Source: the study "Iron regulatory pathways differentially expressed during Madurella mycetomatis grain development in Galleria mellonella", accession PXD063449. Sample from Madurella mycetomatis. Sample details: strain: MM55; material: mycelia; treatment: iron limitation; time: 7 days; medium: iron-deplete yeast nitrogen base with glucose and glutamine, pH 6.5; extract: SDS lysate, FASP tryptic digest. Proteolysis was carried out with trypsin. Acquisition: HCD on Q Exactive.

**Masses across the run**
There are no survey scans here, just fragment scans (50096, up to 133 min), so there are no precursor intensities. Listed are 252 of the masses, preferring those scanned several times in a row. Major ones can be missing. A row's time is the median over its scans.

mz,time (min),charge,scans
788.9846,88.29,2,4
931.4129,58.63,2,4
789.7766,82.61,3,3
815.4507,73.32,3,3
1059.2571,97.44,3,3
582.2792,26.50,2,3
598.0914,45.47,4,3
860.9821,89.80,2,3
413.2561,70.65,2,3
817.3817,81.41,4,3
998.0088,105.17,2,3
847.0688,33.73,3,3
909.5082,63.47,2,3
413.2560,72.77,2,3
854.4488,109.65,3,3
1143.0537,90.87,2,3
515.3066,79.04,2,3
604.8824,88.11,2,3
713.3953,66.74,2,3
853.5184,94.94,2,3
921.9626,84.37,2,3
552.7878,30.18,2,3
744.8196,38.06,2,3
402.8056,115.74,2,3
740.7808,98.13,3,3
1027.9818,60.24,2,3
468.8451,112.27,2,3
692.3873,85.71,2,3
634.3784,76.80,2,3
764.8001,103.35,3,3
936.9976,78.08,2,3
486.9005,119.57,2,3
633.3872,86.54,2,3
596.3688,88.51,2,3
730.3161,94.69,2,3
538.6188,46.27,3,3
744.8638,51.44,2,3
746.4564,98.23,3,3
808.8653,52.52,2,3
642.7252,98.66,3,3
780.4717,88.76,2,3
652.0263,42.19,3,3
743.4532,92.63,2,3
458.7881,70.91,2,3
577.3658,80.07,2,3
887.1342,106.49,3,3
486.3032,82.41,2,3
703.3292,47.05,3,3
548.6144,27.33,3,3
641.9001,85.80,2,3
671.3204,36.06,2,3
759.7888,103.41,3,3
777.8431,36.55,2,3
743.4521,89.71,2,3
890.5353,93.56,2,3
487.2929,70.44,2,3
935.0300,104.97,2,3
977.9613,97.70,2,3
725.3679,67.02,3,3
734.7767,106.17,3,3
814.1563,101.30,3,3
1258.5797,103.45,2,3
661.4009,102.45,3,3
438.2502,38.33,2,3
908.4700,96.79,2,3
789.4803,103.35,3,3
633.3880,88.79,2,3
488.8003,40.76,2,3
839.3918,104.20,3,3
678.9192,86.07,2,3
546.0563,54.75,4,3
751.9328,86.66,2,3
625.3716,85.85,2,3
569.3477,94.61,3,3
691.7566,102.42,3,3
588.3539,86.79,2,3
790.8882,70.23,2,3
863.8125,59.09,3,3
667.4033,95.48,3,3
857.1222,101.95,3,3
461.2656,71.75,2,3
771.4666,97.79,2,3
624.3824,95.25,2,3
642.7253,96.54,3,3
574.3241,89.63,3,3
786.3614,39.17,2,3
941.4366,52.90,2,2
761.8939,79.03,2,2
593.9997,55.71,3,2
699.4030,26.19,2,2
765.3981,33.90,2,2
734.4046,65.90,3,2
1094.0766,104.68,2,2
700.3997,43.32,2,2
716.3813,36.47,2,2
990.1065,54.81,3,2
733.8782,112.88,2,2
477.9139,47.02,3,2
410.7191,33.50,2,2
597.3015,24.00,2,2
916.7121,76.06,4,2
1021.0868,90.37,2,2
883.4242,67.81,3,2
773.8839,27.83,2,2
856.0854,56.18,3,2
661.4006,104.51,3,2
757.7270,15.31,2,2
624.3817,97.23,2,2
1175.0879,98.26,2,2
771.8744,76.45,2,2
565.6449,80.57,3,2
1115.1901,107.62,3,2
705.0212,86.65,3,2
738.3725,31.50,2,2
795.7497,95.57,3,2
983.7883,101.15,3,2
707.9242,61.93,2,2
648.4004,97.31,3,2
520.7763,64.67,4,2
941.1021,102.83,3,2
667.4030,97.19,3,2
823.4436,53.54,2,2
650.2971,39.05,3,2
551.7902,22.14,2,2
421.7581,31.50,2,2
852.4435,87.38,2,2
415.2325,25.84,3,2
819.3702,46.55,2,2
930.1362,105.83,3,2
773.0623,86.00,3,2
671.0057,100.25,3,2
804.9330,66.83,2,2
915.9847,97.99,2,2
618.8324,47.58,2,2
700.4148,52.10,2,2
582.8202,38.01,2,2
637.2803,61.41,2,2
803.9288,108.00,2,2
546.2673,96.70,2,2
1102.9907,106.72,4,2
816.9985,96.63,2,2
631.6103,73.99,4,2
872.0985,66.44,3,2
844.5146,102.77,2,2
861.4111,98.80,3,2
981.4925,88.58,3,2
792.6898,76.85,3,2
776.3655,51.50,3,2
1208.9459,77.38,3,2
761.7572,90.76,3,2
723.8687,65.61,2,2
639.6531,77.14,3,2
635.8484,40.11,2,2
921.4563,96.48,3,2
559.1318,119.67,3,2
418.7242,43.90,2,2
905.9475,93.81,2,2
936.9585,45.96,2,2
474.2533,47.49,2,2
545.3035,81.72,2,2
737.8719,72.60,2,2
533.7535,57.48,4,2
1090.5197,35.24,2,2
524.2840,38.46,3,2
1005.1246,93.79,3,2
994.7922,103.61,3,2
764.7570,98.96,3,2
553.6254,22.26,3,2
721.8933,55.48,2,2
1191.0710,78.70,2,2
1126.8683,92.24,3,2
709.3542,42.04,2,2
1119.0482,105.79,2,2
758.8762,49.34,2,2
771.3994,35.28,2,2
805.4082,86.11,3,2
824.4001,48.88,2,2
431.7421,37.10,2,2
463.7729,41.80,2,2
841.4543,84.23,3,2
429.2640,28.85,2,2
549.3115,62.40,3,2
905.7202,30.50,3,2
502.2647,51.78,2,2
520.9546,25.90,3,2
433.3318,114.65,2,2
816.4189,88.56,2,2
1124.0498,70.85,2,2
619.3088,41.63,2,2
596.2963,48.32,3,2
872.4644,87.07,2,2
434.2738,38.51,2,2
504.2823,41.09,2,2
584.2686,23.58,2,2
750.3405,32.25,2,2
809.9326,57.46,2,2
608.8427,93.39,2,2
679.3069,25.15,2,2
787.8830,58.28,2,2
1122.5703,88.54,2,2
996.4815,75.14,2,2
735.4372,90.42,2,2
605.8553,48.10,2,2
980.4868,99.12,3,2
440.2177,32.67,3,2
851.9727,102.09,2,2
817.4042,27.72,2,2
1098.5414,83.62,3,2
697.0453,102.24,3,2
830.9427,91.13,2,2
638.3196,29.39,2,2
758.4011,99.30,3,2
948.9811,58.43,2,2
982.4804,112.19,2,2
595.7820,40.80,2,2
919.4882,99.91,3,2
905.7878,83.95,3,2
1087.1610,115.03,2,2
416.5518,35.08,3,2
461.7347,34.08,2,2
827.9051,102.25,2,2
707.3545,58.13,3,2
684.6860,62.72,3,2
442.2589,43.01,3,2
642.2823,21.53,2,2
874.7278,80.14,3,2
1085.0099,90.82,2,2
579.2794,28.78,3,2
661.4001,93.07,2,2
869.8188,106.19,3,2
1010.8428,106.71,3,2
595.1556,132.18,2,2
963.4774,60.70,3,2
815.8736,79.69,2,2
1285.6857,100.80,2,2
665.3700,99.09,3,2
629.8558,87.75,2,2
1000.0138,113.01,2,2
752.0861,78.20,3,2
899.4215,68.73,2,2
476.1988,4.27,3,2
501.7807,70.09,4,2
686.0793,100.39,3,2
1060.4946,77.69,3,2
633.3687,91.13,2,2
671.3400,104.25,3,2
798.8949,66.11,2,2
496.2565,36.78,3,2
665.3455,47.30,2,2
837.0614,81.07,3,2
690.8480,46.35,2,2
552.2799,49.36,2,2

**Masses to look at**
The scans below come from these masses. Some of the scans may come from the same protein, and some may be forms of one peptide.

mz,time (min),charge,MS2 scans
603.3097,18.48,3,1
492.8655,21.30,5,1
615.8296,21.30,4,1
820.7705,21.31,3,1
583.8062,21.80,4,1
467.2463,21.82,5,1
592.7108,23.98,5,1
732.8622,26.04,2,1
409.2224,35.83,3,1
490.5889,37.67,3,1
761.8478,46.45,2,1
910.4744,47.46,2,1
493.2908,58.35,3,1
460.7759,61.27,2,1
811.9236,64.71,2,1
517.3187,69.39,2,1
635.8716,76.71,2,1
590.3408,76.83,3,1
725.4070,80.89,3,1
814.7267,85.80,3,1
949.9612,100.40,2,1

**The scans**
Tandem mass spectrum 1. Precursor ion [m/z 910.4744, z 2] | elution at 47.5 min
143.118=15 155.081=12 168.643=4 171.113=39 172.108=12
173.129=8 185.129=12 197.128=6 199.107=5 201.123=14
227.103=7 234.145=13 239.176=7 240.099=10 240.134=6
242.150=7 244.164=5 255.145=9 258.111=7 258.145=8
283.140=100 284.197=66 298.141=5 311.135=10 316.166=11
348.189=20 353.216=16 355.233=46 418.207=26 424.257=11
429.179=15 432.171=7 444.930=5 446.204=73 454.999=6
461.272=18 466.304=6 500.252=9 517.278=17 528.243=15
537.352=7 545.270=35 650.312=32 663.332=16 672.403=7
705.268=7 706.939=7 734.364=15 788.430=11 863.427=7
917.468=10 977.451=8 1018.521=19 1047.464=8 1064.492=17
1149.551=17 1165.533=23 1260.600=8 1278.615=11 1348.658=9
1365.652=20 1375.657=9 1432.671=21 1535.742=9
Proposed peptide: AVIAVSLTSNEASDLNSK via the M+1 peak (very high, 99%)
From: H/ACA ribonucleoprotein complex subunit 2 (MMYC01_200362, A0A175WJI6)
Marked peaks: 143.118 = a2 | 171.113 = b2 | 234.145 = y2 | 240.134 = internal-AVS-H2O | 258.145 = internal-AVS | 284.197 = b3 | 348.189 = y3 | 355.233 = b4 | 432.171 = internal-TSNE | 461.272 = y4 | 663.332 = y6 | 734.364 = y7 | 977.451 = y9 | 1047.464 = y10-NH3 | 1064.492 = y10 | 1165.533 = y11 | 1260.600 = y12-H2O | 1278.615 = y12 | 1365.652 = y13 | 1535.742 = y15

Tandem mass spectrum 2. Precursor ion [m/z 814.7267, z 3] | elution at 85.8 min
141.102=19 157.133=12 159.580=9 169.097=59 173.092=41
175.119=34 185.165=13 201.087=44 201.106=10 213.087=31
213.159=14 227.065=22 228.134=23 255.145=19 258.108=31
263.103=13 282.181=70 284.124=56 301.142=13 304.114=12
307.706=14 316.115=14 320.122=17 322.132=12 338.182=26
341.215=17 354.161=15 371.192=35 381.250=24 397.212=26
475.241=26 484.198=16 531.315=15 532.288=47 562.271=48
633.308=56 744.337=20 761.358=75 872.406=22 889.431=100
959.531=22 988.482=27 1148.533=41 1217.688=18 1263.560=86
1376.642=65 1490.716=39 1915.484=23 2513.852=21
Proposed peptide: AEDPALVQELLDC[Carbamidomethyl]VQQASHYR (very high, 99%)
From: H/ACA ribonucleoprotein complex subunit 2 (MMYC01_200362, A0A175WJI6)
Marked peaks: 141.102 = internal-PA-CO | 169.097 = internal-PA | 173.092 = a2 | 175.119 = y1 | 185.165 = internal-LV-CO | 201.087 = b2 | 213.087 = internal-DP | 213.159 = internal-LV | 228.134 = internal-VQ | 258.108 = internal-QE | 282.181 = internal-PAL | 284.124 = internal-DPA | 316.115 = b3 | 338.182 = y2 | 371.192 = internal-QEL | 381.250 = internal-PALV | 475.241 = y3 | 484.198 = b5 | 562.271 = y4 | 633.308 = y5 | 744.337 = y6-NH3 | 761.358 = y6 | 872.406 = y7-NH3 | 889.431 = y7 | 988.482 = y8 | 1148.533 = y9 | 1263.560 = y10 | 1376.642 = y11

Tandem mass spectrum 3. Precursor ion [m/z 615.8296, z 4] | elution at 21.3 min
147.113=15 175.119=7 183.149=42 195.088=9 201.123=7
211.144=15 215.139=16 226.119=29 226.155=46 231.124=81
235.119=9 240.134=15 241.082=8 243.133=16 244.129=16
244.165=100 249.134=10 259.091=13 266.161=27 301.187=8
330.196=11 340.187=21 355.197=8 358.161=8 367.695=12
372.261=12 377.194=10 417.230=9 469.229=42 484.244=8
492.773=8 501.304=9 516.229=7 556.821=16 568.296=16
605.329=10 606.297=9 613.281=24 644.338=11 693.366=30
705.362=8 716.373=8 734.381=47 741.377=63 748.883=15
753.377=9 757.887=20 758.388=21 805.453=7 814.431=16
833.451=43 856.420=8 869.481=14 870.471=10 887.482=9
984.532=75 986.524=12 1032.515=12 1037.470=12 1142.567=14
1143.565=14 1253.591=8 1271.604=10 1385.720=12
Proposed peptide: KHPIEEVLESADKPKEEEKPK (very high, 99%)
From: Calnexin (MMYC01_207645, A0A175VV02)
Marked peaks: 147.113 = y1 | 183.149 = internal-PI-CO | 211.144 = internal-PI | 215.139 = internal-IE-CO | 226.155 = y2-H2O | 235.119 = internal-HP | 241.082 = internal-EE-H2O | 243.133 = internal-IE | 244.129 = internal-DK | 244.165 = y2 | 249.134 = b2-NH3 | 259.091 = internal-EE | 266.161 = b2 | 340.187 = internal-PIE | 355.197 = internal-PKE | 358.161 = internal-EEV | 367.695 = b6 2+ | 372.261 = y3 | 417.230 = b7 2+ | 469.229 = internal-PIEE | 484.244 = internal-PKEE | 492.773 = y8 2+ | 501.304 = y4 | 516.229 = internal-KEEE | 556.821 = y9 2+ | 568.296 = internal-PIEEV | 613.281 = internal-PKEEE | 693.366 = y12 2+ | 716.373 = b6-H2O | 734.381 = b6 | 741.377 = y6-H2O | 748.883 = y13-H2O 2+ | 757.887 = y13 2+ | 758.388 = y13 2+ iso1 | 805.453 = a7 | 814.431 = y14 2+ | 833.451 = b7 | 869.481 = y7-H2O | 887.482 = y7 | 984.532 = y8 | 1385.720 = y12

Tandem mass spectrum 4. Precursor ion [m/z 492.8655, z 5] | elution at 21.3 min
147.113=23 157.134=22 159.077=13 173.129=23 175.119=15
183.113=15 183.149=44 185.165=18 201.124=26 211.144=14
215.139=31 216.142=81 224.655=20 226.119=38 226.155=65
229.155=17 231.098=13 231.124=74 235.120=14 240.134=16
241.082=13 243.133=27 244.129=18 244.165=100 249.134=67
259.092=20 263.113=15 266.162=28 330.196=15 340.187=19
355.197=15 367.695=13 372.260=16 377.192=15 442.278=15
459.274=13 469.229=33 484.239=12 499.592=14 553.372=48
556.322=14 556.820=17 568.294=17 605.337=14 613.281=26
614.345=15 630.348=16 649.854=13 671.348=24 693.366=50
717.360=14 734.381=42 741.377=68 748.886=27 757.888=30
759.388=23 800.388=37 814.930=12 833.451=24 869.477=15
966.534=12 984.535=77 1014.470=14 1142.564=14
The same neutral mass as scan 3, at another charge and at about the same time. The peaks in common include that scan's b7, y1, y2, y3, y8, y9 2+, y12 2+ and y13 2+.
Proposed peptide: KHPIEEVLESADKPKEEEKPK (very high, 99%)
From: Calnexin (MMYC01_207645, A0A175VV02)
Marked peaks: 147.113 = y1 | 159.077 = internal-SA | 183.149 = internal-PI-CO | 211.144 = internal-PI | 215.139 = internal-IE-CO | 226.155 = y2-H2O | 231.098 = internal-EE-CO | 235.120 = internal-HP | 241.082 = internal-EE-H2O | 243.133 = internal-IE | 244.129 = internal-DK | 244.165 = y2 | 249.134 = b2-NH3 | 259.092 = internal-EE | 266.162 = b2 | 340.187 = internal-PIE | 355.197 = internal-PKE | 367.695 = b6 2+ | 372.260 = y3 | 459.274 = b4-NH3 | 469.229 = internal-PIEE | 484.239 = internal-PKEE | 556.820 = y9 2+ | 568.294 = internal-PIEEV | 605.337 = b5 | 613.281 = internal-PKEEE | 630.348 = y5 | 649.854 = y11 2+ | 693.366 = y12 2+ | 717.360 = b6-NH3 | 734.381 = b6 | 741.377 = y6-H2O | 748.886 = y13-H2O 2+ | 757.888 = y13 2+ | 759.388 = y6 | 833.451 = b7 | 869.477 = y7-H2O | 966.534 = y8-H2O | 984.535 = y8

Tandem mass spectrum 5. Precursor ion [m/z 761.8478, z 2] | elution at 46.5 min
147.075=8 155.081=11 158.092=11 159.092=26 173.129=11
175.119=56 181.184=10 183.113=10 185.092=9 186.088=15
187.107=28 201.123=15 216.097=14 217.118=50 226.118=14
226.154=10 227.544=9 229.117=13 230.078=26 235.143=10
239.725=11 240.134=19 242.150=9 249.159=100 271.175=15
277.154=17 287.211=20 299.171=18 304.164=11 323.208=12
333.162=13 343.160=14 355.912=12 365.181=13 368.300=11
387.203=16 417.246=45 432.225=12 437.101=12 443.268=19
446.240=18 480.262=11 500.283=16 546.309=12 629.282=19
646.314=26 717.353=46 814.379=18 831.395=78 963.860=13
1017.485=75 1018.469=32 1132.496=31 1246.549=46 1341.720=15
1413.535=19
Proposed peptide: YLNDWNANDLER (very high, 99%)
From: Mitochondrial sorting (MMYC01_204503, A0A175W4B3)
Marked peaks: 158.092 = y1-NH3 | 159.092 = immonium W | 175.119 = y1 | 186.088 = internal-NA | 201.123 = internal-DL-CO | 229.117 = internal-DL | 230.078 = internal-ND | 249.159 = a2 | 277.154 = b2 | 304.164 = y2 | 343.160 = internal-LND | 417.246 = y3 | 629.282 = y5-NH3 | 646.314 = y5 | 717.353 = y6 | 814.379 = y7-NH3 | 831.395 = y7 | 1017.485 = y8 | 1132.496 = y9 | 1246.549 = y10

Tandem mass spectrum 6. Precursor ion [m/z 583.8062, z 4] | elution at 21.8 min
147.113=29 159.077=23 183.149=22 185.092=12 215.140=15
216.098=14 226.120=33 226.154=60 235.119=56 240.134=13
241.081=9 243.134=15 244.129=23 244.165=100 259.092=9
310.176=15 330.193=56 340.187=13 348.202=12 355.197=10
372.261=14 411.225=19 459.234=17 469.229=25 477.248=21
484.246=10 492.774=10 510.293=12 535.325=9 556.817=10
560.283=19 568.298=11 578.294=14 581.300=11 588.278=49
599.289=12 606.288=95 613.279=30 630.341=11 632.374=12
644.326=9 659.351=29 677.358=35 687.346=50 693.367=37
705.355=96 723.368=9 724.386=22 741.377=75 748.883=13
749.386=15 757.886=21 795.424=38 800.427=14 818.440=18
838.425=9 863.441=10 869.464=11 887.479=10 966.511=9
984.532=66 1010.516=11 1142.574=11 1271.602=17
Compared with scan 3, this peptide measures about 128.09 Da lighter. The peaks in common include scan 3's y2, y3, y7, y8, y8 2+, y9 2+, y12 2+ and y13 2+. Moved by the same mass: scan 3's b6 to 606.288 (b5 here), b7 to 705.355 (b6 here).
Proposed peptide: HPIEEVLESADKPKEEEKPK (very high, 99%)
From: Calnexin (MMYC01_207645, A0A175VV02)
Marked peaks: 147.113 = y1 | 159.077 = internal-SA | 215.140 = internal-IE-CO | 226.154 = y2-H2O | 235.119 = b2 | 241.081 = internal-EE-H2O | 243.134 = internal-IE | 244.129 = internal-DK | 244.165 = y2 | 259.092 = internal-EE | 330.193 = b3-H2O | 340.187 = internal-PIE | 348.202 = b3 | 355.197 = internal-PKE | 372.261 = y3 | 459.234 = b4-H2O | 469.229 = internal-PIEE | 477.248 = b4 | 492.774 = y8 2+ | 556.817 = y9 2+ | 568.298 = b15 3+ | 578.294 = a5 | 588.278 = b5-H2O | 606.288 = b5 | 613.279 = internal-PKEEE | 630.341 = y5 | 677.358 = a6 | 687.346 = b6-H2O | 693.367 = y12 2+ | 705.355 = b6 | 723.368 = b13 2+ | 741.377 = y6-H2O | 748.883 = y13-H2O 2+ | 749.386 = y13-H2O 2+ iso1 | 757.886 = y13 2+ | 800.427 = b7-H2O | 818.440 = b7 | 869.464 = y7-H2O | 887.479 = y7 | 984.532 = y8

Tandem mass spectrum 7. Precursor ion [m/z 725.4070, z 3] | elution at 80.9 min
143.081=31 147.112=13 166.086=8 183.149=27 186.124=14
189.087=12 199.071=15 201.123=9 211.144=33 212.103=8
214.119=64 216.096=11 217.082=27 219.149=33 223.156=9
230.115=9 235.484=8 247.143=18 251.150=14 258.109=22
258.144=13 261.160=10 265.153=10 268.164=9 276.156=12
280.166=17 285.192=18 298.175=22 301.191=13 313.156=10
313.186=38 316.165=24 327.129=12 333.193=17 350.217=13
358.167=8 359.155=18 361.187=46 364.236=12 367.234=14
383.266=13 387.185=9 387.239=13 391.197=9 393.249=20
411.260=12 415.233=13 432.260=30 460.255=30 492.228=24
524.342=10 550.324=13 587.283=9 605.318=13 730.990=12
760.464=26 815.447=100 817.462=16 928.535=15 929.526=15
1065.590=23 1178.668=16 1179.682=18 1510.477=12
Proposed peptide: AADTQPLSIVLHIPLISEEK (very high, 99%)
From: H/ACA ribonucleoprotein complex subunit 2 (MMYC01_200362, A0A175WJI6)
Marked peaks: 143.081 = b2 | 147.112 = y1 | 230.115 = a3 | 258.109 = b3 | 258.144 = y2-H2O | 276.156 = y2 | 280.166 = internal-PLS-H2O | 298.175 = internal-PLS | 350.217 = internal-VLH | 359.155 = b4 | 364.236 = internal-LHI | 387.185 = y3-H2O | 411.260 = internal-PLSI | 492.228 = y4 | 605.318 = y5 | 815.447 = y7 | 928.535 = y8 | 1065.590 = y9 | 1178.668 = y10

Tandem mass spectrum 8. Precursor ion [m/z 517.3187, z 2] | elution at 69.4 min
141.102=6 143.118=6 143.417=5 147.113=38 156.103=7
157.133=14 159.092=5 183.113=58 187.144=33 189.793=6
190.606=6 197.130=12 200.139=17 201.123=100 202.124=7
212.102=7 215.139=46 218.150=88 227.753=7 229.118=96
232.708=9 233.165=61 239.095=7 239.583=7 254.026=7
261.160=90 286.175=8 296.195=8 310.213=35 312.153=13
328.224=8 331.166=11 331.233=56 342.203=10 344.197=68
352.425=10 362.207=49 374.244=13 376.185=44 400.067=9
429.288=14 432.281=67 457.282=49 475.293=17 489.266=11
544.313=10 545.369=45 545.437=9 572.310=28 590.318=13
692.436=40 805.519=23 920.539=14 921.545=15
Proposed peptide: LDLFLTIAK (very high, 99%)
From: Calnexin (MMYC01_207645, A0A175VV02)
Marked peaks: 147.113 = y1 | 187.144 = internal-LT-CO | 197.130 = internal-LT-H2O | 200.139 = y2-H2O | 201.123 = a2 | 202.124 = a2 iso1 | 215.139 = internal-LT | 218.150 = y2 | 229.118 = b2 | 233.165 = internal-LF-CO | 261.160 = internal-LF | 286.175 = internal-TIA | 310.213 = internal-LTI-H2O | 328.224 = internal-LTI | 331.233 = y3 | 342.203 = b3 | 344.197 = internal-FLT-H2O | 362.207 = internal-FLT | 374.244 = internal-LFL | 376.185 = internal-DLF | 432.281 = y4 | 475.293 = internal-LFLT | 489.266 = b4 | 545.369 = y5 | 692.436 = y6 | 805.519 = y7 | 920.539 = y8 | 921.545 = y8 iso1

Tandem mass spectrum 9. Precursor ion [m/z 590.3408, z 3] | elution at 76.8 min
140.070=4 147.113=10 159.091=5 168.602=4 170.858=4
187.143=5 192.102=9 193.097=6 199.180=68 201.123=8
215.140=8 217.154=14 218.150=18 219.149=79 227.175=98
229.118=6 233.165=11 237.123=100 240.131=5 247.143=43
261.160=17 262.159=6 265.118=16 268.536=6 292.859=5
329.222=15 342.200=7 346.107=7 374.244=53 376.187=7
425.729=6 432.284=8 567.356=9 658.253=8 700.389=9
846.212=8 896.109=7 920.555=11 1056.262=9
Compared with scan 8, this peptide measures about 735.38 Da heavier. The peaks in common include scan 8's y1, y2 and y4.
Proposed peptide: TYITEKLDLFLTIAK (moderate, 80%); else something else (very low, 20%)
From: Calnexin (MMYC01_207645, A0A175VV02), if the peptide is right
Marked peaks: 147.113 = y1 | 201.123 = y2-NH3 | 218.150 = y2 | 237.123 = a2 | 265.118 = b2 | 342.200 = internal-LDL | 374.244 = internal-LFL | 376.187 = internal-DLF | 432.284 = y4

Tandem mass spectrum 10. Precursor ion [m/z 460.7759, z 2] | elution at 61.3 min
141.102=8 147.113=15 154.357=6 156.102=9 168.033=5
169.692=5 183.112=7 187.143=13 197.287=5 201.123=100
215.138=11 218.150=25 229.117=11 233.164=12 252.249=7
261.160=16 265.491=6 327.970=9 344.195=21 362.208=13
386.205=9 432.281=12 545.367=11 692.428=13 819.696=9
Relative to scan 8, this peptide measures about 113.09 Da lighter. Shared peaks include that scan's y1, y2, y4, y5 and y6. Moved by the same mass: scan 8's b3 to 229.117 (b2 here).
Proposed peptide: DLFLTIAK (very high, 99%)
From: Calnexin (MMYC01_207645, A0A175VV02)
Marked peaks: 147.113 = y1 | 187.143 = internal-LT-CO | 201.123 = a2 | 215.138 = internal-LT | 218.150 = y2 | 229.117 = b2 | 233.164 = internal-LF-CO | 261.160 = internal-LF | 344.195 = internal-FLT-H2O | 362.208 = internal-FLT | 432.281 = y4 | 545.367 = y5 | 692.428 = y6

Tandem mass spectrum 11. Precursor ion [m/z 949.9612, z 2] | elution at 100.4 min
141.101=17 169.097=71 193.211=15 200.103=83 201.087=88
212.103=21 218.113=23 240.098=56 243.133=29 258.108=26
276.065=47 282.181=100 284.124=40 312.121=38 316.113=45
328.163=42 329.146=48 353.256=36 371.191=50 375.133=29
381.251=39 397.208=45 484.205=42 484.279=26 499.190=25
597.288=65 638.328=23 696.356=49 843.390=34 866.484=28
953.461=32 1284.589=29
Compared with scan 2, the neutral mass is about 543.25 Da lighter. Shared peaks include scan 2's b2, b3 and b5. Moved by the same mass: that scan's y6 to 218.113 (y2 here).
Proposed peptide: AEDPALVQELLDC[Carbamidomethyl]VQQA (high, 90%)
From: H/ACA ribonucleoprotein complex subunit 2 (MMYC01_200362, A0A175WJI6)
Marked peaks: 200.103 = y2-H2O | 201.087 = b2 | 218.113 = y2 | 282.181 = internal-PAL | 284.124 = internal-DPA | 316.113 = b3 | 328.163 = y3-H2O | 329.146 = y3-NH3 | 371.191 = internal-QEL | 375.133 = internal-DC[Carbamidomethyl]V | 381.251 = internal-PALV | 397.208 = internal-DPAL | 484.205 = b5 | 484.279 = internal-QELL | 597.288 = b6 | 696.356 = b7 | 953.461 = b9

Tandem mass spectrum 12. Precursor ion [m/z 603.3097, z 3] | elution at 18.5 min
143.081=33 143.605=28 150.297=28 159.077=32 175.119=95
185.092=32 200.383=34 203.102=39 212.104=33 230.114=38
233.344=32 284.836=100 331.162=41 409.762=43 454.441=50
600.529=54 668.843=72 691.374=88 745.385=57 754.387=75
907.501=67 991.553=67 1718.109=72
Proposed peptide: AASAATTGADTAKSEATKR (high, 90%)
From: Calnexin (MMYC01_207645, A0A175VV02)
Marked peaks: 143.081 = b2 | 159.077 = internal-AS | 175.119 = y1 | 185.092 = internal-TT-H2O | 203.102 = internal-TT | 212.104 = b3-H2O | 230.114 = b3 | 331.162 = internal-SAAT | 691.374 = y6 | 745.385 = y15-H2O 2+ | 754.387 = y15 2+ | 991.553 = y9

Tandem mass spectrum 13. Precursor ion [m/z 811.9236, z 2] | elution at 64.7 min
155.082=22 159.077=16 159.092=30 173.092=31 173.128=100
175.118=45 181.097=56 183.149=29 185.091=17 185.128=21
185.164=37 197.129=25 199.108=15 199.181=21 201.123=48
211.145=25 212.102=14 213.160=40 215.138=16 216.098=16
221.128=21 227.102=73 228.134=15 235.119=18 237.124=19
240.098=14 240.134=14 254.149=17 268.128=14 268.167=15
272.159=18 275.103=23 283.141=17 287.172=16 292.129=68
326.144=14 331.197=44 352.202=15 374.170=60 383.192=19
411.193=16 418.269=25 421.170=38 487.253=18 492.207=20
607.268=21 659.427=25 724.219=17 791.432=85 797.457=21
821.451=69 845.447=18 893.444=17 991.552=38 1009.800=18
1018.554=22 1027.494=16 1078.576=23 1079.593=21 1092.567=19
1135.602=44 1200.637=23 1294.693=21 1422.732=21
Proposed peptide: YQEAINIPEFIGTK (moderate, 80%); else something else (very low, 20%)
From: Mitochondrial sorting (MMYC01_204503, A0A175W4B3), if the peptide is right
Marked peaks: 275.103 = b2-NH3 | 287.172 = y3-H2O | 292.129 = b2 | 418.269 = y4 | 421.170 = b3 | 492.207 = b4 | 791.432 = y7 | 1018.554 = y9

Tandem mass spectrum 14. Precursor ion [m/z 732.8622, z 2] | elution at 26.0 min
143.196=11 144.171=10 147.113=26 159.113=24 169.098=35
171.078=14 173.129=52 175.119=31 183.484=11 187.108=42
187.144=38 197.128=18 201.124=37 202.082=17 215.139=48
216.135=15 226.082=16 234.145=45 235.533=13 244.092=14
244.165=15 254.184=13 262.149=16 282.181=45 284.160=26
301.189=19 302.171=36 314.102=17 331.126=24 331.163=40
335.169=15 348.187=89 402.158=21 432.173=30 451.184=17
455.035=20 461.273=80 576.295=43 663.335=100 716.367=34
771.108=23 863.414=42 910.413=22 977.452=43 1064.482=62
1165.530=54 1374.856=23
Proposed peptide: VSLTSNEASDLNSK (very high, 99%)
From: H/ACA ribonucleoprotein complex subunit 2 (MMYC01_200362, A0A175WJI6)
Marked peaks: 147.113 = y1 | 159.113 = a2 | 169.098 = b2-H2O | 173.129 = internal-SL-CO | 187.108 = b2 | 187.144 = internal-LT-CO | 197.128 = internal-LT-H2O | 201.124 = internal-SL | 202.082 = internal-SN | 215.139 = internal-LT | 216.135 = y2-H2O | 226.082 = internal-NE-H2O | 234.145 = y2 | 244.092 = internal-NE | 282.181 = b3-H2O | 284.160 = internal-SLT-H2O | 302.171 = internal-SLT | 331.126 = internal-SNE | 331.163 = y3-NH3 | 348.187 = y3 | 432.173 = internal-TSNE | 461.273 = y4 | 576.295 = y5 | 663.335 = y6 | 716.367 = y7-H2O | 863.414 = y8 | 977.452 = y9 | 1064.482 = y10 | 1165.530 = y11

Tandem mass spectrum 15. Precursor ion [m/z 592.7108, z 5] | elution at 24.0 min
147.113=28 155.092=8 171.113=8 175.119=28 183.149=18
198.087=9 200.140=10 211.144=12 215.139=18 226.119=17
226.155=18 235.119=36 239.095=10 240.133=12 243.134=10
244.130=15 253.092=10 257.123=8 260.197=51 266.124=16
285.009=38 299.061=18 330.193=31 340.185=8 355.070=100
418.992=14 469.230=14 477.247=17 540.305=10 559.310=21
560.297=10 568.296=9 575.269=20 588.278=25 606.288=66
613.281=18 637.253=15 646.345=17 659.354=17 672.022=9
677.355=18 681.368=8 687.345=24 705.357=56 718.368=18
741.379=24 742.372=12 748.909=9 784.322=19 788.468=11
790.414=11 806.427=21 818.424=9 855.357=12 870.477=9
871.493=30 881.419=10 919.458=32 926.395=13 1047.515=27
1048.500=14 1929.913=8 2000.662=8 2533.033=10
Compared with scan 6, this peptide measures about 627.32 Da heavier. The peaks in common include that scan's b2, b4, b5, b6, b15 3+ and y1. Moved by the same mass, divided by the ion's charge: that scan's y2 to 871.493 (y8 here), y8 2+ to 806.427 (y14 2+ here), y9 2+ to 870.477 (y15 2+ here).
Proposed peptide: HPIEEVLESADKPKEEEKPKSPSDLK (very high, 99%)
From: Calnexin (MMYC01_207645, A0A175VV02)
Marked peaks: 147.113 = y1 | 235.119 = b2 | 260.197 = y2 | 330.193 = b3-H2O | 340.185 = internal-PIE | 469.230 = internal-PIEE | 477.247 = b4 | 559.310 = y5 | 568.296 = b15 3+ | 588.278 = b5-H2O | 606.288 = b5 | 613.281 = internal-PKEEE | 646.345 = y6 | 687.345 = b6-H2O | 705.357 = b6 | 741.379 = internal-PKEEEK | 748.909 = y13-H2O 2+ | 806.427 = y14 2+ | 870.477 = y15 2+ | 871.493 = y8
Looks chimeric with: AGQAAFGNMC[Carbamidomethyl]R (2+), giving 175.119 = y1 | 257.123 = b3 | 637.253 = y5 | 784.322 = y6 | 855.357 = y7 | 926.395 = y8

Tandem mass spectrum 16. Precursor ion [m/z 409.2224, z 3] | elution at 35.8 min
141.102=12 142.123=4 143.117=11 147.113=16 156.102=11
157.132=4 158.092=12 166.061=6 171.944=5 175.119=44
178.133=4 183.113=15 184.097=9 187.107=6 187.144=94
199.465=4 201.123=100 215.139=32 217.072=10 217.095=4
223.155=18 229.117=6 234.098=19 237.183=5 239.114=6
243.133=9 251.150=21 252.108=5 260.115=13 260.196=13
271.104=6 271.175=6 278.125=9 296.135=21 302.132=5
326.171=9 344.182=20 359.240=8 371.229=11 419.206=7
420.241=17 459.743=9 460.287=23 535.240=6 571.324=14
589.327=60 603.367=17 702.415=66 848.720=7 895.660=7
Proposed peptide: DLGTHLETALR (very high, 99%)
From: Exosome complex component MTR3 (MMYC01_205241, A0A175W090)
Marked peaks: 158.092 = y1-NH3 | 175.119 = y1 | 201.123 = a2 | 215.139 = internal-LE-CO | 223.155 = internal-HL-CO | 229.117 = b2 | 239.114 = internal-TH | 243.133 = internal-LE | 251.150 = internal-HL | 271.175 = y2-NH3 | 278.125 = internal-GTH-H2O | 296.135 = internal-GTH | 302.132 = internal-ETA | 326.171 = internal-LET-H2O | 344.182 = internal-LET | 359.240 = y3 | 420.241 = y7 2+ | 460.287 = y4 | 571.324 = y5-H2O | 589.327 = y5 | 702.415 = y6

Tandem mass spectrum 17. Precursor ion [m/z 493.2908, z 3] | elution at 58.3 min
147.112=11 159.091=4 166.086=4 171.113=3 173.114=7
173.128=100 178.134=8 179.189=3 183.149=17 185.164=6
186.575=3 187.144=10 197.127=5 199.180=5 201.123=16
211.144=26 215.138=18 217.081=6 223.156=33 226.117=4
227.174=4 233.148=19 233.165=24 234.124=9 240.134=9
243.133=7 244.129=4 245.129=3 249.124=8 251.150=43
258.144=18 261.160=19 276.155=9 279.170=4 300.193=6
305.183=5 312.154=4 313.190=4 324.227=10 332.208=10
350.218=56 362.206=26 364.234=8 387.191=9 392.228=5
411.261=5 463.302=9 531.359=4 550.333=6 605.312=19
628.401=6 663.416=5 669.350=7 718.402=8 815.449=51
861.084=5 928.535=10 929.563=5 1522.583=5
Compared with scan 7, this peptide measures about 696.35 Da lighter. Recurring here: scan 7's y1, y2, y5, y7 and y8.
Proposed peptide: SIVLHIPLISEEK (very high, 99%)
From: H/ACA ribonucleoprotein complex subunit 2 (MMYC01_200362, A0A175WJI6)
Marked peaks: 147.112 = y1 | 173.128 = a2 | 201.123 = b2 | 258.144 = y2-H2O | 276.155 = y2 | 300.193 = b3 | 324.227 = internal-IPL | 332.208 = b6 2+ | 350.218 = internal-VLH | 364.234 = internal-LHI | 387.191 = y3-H2O | 411.261 = internal-PLIS | 463.302 = internal-IVLH | 550.333 = b5 | 605.312 = y5 | 663.416 = b6 | 718.402 = y6 | 815.449 = y7 | 928.535 = y8

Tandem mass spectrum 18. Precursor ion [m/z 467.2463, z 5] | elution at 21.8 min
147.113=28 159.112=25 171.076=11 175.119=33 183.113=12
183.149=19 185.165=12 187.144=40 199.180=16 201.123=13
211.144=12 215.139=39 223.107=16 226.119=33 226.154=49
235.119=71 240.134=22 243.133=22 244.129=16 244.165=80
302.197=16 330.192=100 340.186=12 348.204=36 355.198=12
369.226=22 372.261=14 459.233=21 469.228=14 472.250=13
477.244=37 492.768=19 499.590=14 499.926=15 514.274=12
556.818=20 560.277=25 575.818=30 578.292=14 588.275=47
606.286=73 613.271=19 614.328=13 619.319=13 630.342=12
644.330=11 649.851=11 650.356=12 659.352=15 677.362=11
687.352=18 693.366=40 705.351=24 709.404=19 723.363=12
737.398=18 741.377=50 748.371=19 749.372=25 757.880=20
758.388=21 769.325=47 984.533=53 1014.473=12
The same neutral mass as scan 6, in a different charge state and at about the same time. Recurring here: that scan's y2, y3, y5, y8, y8 2+, y9 2+, y12 2+ and y13 2+.
Proposed peptide: HPIEEVLESADKPKEEEKPK (very high, 99%)
From: Calnexin (MMYC01_207645, A0A175VV02)
Marked peaks: 147.113 = y1 | 183.149 = internal-PI-CO | 211.144 = internal-PI | 215.139 = internal-IE-CO | 226.154 = y2-H2O | 235.119 = b2 | 243.133 = internal-IE | 244.129 = internal-DK | 244.165 = y2 | 330.192 = b3-H2O | 340.186 = internal-PIE | 348.204 = b3 | 355.198 = internal-PKE | 372.261 = y3 | 459.233 = b4-H2O | 469.228 = internal-PIEE | 477.244 = b4 | 492.768 = y8 2+ | 556.818 = y9 2+ | 578.292 = a5 | 588.275 = b5-H2O | 606.286 = b5 | 614.328 = y10 2+ | 619.319 = y16 3+ | 630.342 = y5 | 649.851 = y11 2+ | 650.356 = y11 2+ iso1 | 677.362 = a6 | 687.352 = b6-H2O | 693.366 = y12 2+ | 705.351 = b6 | 723.363 = b13 2+ | 741.377 = y6-H2O | 749.372 = y13-NH3 2+ | 757.880 = y13 2+ | 758.388 = y13 2+ iso1 | 984.533 = y8

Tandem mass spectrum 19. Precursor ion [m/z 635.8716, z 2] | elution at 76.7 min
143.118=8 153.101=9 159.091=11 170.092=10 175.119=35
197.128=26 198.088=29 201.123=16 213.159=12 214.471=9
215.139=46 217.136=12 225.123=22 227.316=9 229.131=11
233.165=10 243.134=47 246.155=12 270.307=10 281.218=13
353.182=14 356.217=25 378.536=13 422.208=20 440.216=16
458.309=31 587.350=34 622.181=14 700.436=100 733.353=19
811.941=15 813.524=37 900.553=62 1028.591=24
Proposed peptide: ELQSILELVAR (very high, 99%)
From: Mitochondrial sorting (MMYC01_204503, A0A175W4B3)
Marked peaks: 175.119 = y1 | 201.123 = internal-SI | 213.159 = internal-LV | 215.139 = a2 | 225.123 = b2-H2O | 229.131 = y2-NH3 | 243.134 = b2 | 246.155 = y2 | 353.182 = b3-H2O | 356.217 = internal-ILE | 440.216 = b4-H2O | 458.309 = y4 | 587.350 = y5 | 700.436 = y6 | 813.524 = y7 | 900.553 = y8

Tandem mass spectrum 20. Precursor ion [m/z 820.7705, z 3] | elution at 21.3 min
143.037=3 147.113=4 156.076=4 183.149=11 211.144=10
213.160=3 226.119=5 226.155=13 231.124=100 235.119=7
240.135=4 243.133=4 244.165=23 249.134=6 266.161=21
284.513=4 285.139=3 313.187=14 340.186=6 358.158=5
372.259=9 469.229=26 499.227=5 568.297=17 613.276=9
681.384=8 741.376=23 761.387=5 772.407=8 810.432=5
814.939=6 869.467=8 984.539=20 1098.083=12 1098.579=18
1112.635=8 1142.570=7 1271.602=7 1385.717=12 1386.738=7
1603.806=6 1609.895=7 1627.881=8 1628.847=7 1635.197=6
The same neutral mass as scan 3, at another charge and at about the same time. Recurring here: that scan's b2, y1, y2, y3, y8 and y12.
Proposed peptide: KHPIEEVLESADKPKEEEKPK (high, 90%)
From: Calnexin (MMYC01_207645, A0A175VV02)
Marked peaks: 147.113 = y1 | 226.155 = y2-H2O | 244.165 = y2 | 249.134 = b2-NH3 | 266.161 = b2 | 340.186 = internal-PIE | 358.158 = internal-EEV | 372.259 = y3 | 469.229 = internal-PIEE | 568.297 = internal-PIEEV | 681.384 = internal-PIEEVL | 741.376 = y6-H2O | 869.467 = y7-H2O | 984.539 = y8 | 1098.083 = y19 2+ | 1098.579 = y19 2+ iso1 | 1112.635 = y9 | 1385.717 = y12 | 1627.881 = y14

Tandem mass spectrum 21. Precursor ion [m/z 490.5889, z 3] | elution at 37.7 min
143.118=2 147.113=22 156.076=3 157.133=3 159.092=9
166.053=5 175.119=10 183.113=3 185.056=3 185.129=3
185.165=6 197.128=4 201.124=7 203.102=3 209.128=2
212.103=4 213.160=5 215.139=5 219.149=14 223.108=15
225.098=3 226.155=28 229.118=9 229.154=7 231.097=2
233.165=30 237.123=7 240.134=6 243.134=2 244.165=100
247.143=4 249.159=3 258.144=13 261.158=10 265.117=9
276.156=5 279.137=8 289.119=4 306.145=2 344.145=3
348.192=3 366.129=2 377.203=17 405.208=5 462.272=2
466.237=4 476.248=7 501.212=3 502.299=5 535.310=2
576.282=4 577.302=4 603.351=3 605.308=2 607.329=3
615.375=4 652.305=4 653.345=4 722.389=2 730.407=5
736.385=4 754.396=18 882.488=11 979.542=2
Proposed peptide: FLDDPKTYITEK (very high, 99%)
From: Calnexin (MMYC01_207645, A0A175VV02)
Marked peaks: 147.113 = y1 | 233.165 = a2 | 258.144 = y2-H2O | 261.158 = b2 | 276.156 = y2 | 344.145 = internal-LDD | 348.192 = a3 | 377.203 = y3 | 603.351 = internal-PKTYI | 605.308 = y10 2+ | 653.345 = y5 | 736.385 = y6-H2O | 754.396 = y6 | 882.488 = y7 | 979.542 = y8

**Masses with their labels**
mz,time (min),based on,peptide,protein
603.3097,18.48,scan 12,AASAATTGADTAKSEATKR,Calnexin (A0A175VV02)
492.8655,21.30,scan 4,KHPIEEVLESADKPKEEEKPK,Calnexin (A0A175VV02)
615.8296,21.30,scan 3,KHPIEEVLESADKPKEEEKPK,Calnexin (A0A175VV02)
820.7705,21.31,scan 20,KHPIEEVLESADKPKEEEKPK,Calnexin (A0A175VV02)
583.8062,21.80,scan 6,HPIEEVLESADKPKEEEKPK,Calnexin (A0A175VV02)
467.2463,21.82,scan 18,HPIEEVLESADKPKEEEKPK,Calnexin (A0A175VV02)
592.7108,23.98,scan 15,HPIEEVLESADKPKEEEKPKSPSDLK,Calnexin (A0A175VV02)
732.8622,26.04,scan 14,VSLTSNEASDLNSK,H/ACA ribonucleoprotein complex subunit 2 (A0A175WJI6)
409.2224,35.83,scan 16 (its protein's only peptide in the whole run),DLGTHLETALR,Exosome complex component MTR3 (A0A175W090) (rests on one peptide)
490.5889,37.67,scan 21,FLDDPKTYITEK,Calnexin (A0A175VV02)
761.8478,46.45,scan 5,YLNDWNANDLER,Mitochondrial sorting (A0A175W4B3)
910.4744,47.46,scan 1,AVIAVSLTSNEASDLNSK via the M+1 peak,H/ACA ribonucleoprotein complex subunit 2 (A0A175WJI6)
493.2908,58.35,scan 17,SIVLHIPLISEEK,H/ACA ribonucleoprotein complex subunit 2 (A0A175WJI6)
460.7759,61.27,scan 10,DLFLTIAK,Calnexin (A0A175VV02)
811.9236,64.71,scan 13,YQEAINIPEFIGTK (uncertain),"Mitochondrial sorting (A0A175W4B3), if the peptide is right"
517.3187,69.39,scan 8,LDLFLTIAK,Calnexin (A0A175VV02)
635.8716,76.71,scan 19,ELQSILELVAR,Mitochondrial sorting (A0A175W4B3)
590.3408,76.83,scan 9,TYITEKLDLFLTIAK (uncertain),"Calnexin (A0A175VV02), if the peptide is right"
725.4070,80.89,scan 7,AADTQPLSIVLHIPLISEEK,H/ACA ribonucleoprotein complex subunit 2 (A0A175WJI6)
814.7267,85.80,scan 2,AEDPALVQELLDC[Carbamidomethyl]VQQASHYR,H/ACA ribonucleoprotein complex subunit 2 (A0A175WJI6)
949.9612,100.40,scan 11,AEDPALVQELLDC[Carbamidomethyl]VQQA,H/ACA ribonucleoprotein complex subunit 2 (A0A175WJI6)

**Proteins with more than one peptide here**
- Scans 1, 2, 7, 11, 14 and 17: 6 peptides of H/ACA ribonucleoprotein complex subunit 2 (MMYC01_200362, A0A175WJI6). These scans cover residues 13-33, 57-76 and 98-115 of its 128 residues.
- Scans 3, 4, 6, 8, 10, 12, 15, 18, 20 and 21: 7 peptides of Calnexin (MMYC01_207645, A0A175VV02). These scans cover residues 440-487 and 547-565 of its 571 residues. Scan 9 may belong here too.
- Scans 5 and 19: 2 peptides of Mitochondrial sorting (MMYC01_204503, A0A175W4B3). These scans cover residues 397-408 and 547-557 of its 711 residues. Scan 13 may belong here too.